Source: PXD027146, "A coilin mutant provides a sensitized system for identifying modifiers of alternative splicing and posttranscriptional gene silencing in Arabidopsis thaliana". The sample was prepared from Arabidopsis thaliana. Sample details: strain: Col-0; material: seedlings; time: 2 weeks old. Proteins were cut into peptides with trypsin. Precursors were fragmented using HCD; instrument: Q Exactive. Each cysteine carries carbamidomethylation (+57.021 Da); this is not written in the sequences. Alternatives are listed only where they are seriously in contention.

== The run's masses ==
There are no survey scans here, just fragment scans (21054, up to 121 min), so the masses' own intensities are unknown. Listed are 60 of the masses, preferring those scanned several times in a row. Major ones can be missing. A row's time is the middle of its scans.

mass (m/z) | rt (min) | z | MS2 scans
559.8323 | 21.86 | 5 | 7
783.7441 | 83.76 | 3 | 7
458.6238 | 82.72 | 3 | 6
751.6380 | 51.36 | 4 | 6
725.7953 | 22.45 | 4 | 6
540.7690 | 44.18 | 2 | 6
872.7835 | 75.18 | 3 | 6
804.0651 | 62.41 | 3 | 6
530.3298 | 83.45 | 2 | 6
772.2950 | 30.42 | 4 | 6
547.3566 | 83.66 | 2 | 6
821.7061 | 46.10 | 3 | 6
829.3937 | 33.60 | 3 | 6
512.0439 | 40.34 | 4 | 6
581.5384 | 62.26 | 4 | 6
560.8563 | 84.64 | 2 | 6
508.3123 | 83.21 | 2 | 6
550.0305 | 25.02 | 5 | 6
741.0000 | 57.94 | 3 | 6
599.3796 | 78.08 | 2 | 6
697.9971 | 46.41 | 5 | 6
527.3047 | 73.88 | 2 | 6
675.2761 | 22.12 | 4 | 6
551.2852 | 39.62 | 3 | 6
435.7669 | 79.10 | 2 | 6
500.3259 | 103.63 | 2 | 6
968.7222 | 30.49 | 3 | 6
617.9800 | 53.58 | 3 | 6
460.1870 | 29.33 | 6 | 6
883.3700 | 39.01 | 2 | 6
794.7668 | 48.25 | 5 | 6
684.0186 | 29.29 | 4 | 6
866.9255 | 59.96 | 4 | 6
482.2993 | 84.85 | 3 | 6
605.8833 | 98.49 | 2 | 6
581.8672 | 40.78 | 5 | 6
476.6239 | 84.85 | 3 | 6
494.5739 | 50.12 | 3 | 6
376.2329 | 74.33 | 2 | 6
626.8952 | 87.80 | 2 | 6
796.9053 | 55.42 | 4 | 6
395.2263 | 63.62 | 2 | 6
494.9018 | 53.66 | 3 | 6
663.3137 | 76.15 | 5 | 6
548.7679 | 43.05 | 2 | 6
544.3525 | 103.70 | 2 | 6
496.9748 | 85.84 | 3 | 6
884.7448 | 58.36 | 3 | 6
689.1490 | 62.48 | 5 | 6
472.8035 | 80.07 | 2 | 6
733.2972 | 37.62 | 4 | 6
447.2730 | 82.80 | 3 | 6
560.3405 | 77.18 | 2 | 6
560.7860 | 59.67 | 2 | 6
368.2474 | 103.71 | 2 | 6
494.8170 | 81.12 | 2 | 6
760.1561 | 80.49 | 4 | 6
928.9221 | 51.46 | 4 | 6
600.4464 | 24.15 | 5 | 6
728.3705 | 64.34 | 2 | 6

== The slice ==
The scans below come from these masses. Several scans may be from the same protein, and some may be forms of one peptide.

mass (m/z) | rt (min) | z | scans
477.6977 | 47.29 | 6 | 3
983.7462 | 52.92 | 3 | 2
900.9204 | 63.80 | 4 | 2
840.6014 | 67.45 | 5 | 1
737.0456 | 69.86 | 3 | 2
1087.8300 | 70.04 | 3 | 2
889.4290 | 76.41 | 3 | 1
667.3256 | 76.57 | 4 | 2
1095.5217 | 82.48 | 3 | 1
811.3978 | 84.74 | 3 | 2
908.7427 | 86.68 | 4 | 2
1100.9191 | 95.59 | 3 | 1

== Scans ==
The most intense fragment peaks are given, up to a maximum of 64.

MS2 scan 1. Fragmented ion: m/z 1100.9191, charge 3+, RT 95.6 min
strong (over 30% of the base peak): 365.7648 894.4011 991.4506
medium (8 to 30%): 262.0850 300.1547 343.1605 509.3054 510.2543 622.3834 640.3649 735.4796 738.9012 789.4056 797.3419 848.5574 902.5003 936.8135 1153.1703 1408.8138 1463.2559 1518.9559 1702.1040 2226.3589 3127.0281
Proposed sequence: ALDLNLYVPVALQLLLTCGKNPPPGYTCSI
ID confidence: about even, 60%
Assigned peaks: {"262.0850": "TC internal", "300.1547": "b3", "343.1605": "DLN internal", "509.3054": "PVALQ internal", "510.2543": "b5-NH3", "640.3649": "b6", "797.3419": "y7", "894.4011": "y8", "902.5003": "b8", "991.4506": "y9"}

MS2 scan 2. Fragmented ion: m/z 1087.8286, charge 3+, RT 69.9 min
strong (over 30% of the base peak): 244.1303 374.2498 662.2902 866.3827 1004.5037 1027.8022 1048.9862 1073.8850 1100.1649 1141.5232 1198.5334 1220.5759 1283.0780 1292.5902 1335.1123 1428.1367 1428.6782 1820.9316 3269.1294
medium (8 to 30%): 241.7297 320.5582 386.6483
Proposed sequence: SGVYWSWNNASASFENQLSEEASDVEKAR
ID confidence: highly likely, 90%
Assigned peaks: {"244.1303": "b3", "374.2498": "y3", "662.2902": "b6-H2O", "866.3827": "b7", "1004.5037": "y9", "1048.9862": "y19++", "1141.5232": "y21++", "1198.5334": "y22++", "1220.5759": "y11", "1283.0780": "y23-NH3++", "1335.1123": "y24++", "1428.1367": "y25++"}

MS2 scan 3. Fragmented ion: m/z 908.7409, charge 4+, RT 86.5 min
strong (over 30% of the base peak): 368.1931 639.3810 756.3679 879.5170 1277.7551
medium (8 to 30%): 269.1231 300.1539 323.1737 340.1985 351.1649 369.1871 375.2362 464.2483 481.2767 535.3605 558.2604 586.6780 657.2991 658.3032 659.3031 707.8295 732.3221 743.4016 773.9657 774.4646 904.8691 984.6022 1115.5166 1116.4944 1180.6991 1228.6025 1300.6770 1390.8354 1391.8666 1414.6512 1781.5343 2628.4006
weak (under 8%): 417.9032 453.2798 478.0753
Proposed sequence: FSDGHIVPDFIADFISIPNGVLPPVLKPGVDISR
ID confidence: highly likely, 90%
Assigned peaks: {"269.1231": "PNG internal", "300.1539": "IAD internal", "368.1931": "PNGV internal", "375.2362": "y3", "481.2767": "PNGVL internal", "535.3605": "PPVLK internal", "558.2604": "b10++", "586.6780": "y17+++", "639.3810": "y12++", "657.2991": "b6", "659.3031": "PDFIAD internal", "707.8295": "b13++", "743.4016": "y7", "756.3679": "b7", "773.9657": "y15++", "774.4646": "y15++ iso1", "879.5170": "y17++", "1115.5166": "b10", "1180.6991": "y11", "1228.6025": "b11", "1277.7551": "y12", "1390.8354": "y13", "1414.6512": "b13"}

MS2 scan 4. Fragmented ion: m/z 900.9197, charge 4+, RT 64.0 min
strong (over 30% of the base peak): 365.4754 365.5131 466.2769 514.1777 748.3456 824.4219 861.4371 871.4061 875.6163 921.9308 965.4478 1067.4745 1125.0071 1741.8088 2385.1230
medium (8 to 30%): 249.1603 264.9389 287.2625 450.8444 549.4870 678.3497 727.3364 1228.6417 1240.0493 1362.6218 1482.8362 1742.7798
Proposed sequence: TTYGDPLIYVTENGFSTPGDEDFEKATADYKR
ID confidence: highly likely, 90%
Assigned peaks: {"466.2769": "y3", "514.1777": "PGDED internal", "748.3456": "b7", "824.4219": "y7", "861.4371": "b8", "871.4061": "y15++", "921.9308": "y16++", "965.4478": "y17++", "1228.6417": "y10", "1741.8088": "y15"}

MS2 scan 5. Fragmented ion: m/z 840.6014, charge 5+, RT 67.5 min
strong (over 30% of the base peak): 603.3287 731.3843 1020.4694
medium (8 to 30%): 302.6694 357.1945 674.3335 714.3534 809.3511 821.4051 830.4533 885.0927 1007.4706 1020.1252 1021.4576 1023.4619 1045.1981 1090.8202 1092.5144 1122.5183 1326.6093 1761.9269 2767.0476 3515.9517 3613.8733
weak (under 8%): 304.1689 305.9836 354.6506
Proposed sequence: SYFFFDGRHNTEKAQEEMAHLLYGADPDVVQPMTVR
ID confidence: about even, 60%
Assigned peaks: {"357.1945": "y6-H2O++", "603.3287": "y5", "714.3534": "y6-NH3", "731.3843": "y6", "809.3511": "b20+++", "830.4533": "y7", "1020.1252": "b26+++", "1020.4694": "b8", "1090.8202": "b28+++", "1326.6093": "b22++"}

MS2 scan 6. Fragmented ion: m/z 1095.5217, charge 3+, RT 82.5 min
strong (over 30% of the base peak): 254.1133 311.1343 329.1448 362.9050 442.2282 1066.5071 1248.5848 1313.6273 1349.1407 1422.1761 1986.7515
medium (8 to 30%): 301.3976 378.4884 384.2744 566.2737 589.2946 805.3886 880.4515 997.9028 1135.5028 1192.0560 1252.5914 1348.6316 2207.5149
Proposed sequence: [+42.0106]-AGTGLFAEILDGEVYKYYADGEWKTSSSGK
ID confidence: highly likely, 90%
Assigned peaks: {"254.1133": "b3-H2O", "311.1343": "b4-H2O", "329.1448": "b4", "442.2282": "b5", "566.2737": "y6", "589.2946": "b6", "880.4515": "y8", "1066.5071": "y10", "1135.5028": "y20++", "1192.0560": "y21++", "1248.5848": "y22++", "1252.5914": "y12", "1348.6316": "y24++", "1349.1407": "y24++ iso1", "1422.1761": "y25++"}

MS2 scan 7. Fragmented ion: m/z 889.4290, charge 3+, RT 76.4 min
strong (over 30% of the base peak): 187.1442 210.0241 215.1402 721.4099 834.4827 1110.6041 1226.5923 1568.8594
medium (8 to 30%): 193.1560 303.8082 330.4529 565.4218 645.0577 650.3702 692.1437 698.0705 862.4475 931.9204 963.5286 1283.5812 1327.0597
Proposed sequence: TIVDDFKDYADLCFELFGDRVK
ID confidence: highly likely, 90%
Assigned peaks: {"187.1442": "a2", "215.1402": "b2", "721.4099": "y6", "834.4827": "y7", "963.5286": "y8", "1110.6041": "y9", "1226.5923": "y20++", "1283.5812": "b11"}

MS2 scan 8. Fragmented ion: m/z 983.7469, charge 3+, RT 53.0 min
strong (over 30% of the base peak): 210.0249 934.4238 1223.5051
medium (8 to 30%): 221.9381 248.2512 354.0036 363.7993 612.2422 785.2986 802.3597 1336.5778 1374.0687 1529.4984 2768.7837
Proposed sequence: TVFREEACDDLGGEFCEPDFQKDAN
ID confidence: about even, 60%
Assigned peaks: {"612.2422": "b10++", "934.4238": "y8", "1223.5051": "b10", "1336.5778": "b11"}

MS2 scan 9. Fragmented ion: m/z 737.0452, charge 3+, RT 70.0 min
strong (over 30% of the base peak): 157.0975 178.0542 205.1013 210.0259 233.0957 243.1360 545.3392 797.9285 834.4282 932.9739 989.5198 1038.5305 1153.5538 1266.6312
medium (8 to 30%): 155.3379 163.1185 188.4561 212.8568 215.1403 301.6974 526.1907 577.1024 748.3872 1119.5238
Proposed sequence: TMLELLNQLDGFSSDERIK
ID confidence: highly likely, 90%
Assigned peaks: {"205.1013": "a2", "215.1403": "LE-CO internal", "233.0957": "b2", "243.1360": "LE internal", "545.3392": "y4", "834.4282": "y7", "1038.5305": "y9", "1153.5538": "y10", "1266.6312": "y11"}

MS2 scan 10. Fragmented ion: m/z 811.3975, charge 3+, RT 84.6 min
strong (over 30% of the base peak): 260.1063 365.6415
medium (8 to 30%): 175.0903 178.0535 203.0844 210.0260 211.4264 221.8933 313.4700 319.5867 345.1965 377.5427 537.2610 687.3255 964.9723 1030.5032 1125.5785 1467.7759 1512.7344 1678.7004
Proposed sequence: AMGIMNSFINDIFEKLASESSK
ID confidence: highly likely, 90%
Assigned peaks: {"175.0903": "a2", "203.0844": "b2", "260.1063": "b3", "1030.5032": "y18++", "1125.5785": "y10"}

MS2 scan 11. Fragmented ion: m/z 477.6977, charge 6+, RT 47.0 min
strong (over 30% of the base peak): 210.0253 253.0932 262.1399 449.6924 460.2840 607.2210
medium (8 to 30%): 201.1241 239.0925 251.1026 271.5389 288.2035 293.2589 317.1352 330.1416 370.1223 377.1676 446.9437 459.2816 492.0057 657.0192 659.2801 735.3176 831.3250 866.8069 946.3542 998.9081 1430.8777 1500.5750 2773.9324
Proposed sequence: no reliable match

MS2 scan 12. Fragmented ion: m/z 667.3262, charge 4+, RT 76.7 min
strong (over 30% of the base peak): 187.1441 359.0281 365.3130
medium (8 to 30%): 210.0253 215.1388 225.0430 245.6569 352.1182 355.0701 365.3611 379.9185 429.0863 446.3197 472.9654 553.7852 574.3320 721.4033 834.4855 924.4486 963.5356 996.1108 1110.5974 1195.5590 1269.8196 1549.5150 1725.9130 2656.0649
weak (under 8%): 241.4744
The same neutral mass as scan 7, at another charge and at about the same time. Recurring here: scan 7's b2, y6, y7, y8 and y9.
Proposed sequence: TIVDDFKDYADLCFELFGDRVK
ID confidence: highly likely, 90%
Assigned peaks: {"187.1441": "a2", "215.1388": "b2", "574.3320": "y5", "721.4033": "y6", "834.4855": "y7", "924.4486": "y15++", "963.5356": "y8", "1110.5974": "y9"}

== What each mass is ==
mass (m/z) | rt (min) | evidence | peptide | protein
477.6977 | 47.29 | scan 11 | no label | -
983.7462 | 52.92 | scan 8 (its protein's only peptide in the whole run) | TVFREEACDDLGGEFCEPDFQKDAN (uncertain) | LIR1, if the peptide is right (rests on one peptide)
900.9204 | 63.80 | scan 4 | TTYGDPLIYVTENGFSTPGDEDFEKATADYKR | TGG1
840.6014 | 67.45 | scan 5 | SYFFFDGRHNTEKAQEEMAHLLYGADPDVVQPMTVR (uncertain) | ESM1, if the peptide is right
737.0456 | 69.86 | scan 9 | TMLELLNQLDGFSSDERIK | RPT5A
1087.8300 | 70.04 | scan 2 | SGVYWSWNNASASFENQLSEEASDVEKAR | PORB
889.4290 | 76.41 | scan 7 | TIVDDFKDYADLCFELFGDRVK | TGG1
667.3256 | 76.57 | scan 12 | TIVDDFKDYADLCFELFGDRVK | TGG1
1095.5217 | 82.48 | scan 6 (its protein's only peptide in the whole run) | [+42.0106]-AGTGLFAEILDGEVYKYYADGEWKTSSSGK | ALDH11A3 (rests on one peptide)
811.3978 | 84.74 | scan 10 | AMGIMNSFINDIFEKLASESSK | At3g46030 (or a close relative)
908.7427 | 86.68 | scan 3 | FSDGHIVPDFIADFISIPNGVLPPVLKPGVDISR | ESM1
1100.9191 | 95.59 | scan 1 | ALDLNLYVPVALQLLLTCGKNPPPGYTCSI (uncertain) | Bifunctional inhibitor/plant lipid transfer protein/seed storage helical domain-containing protein (A0A654ESF6), if the peptide is right

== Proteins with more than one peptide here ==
- Scans 4, 7 and 12: 2 peptides of Myrosinase 1 (TGG1, P37702). These scans cover residues 177-198 and 409-440 of its 541 residues.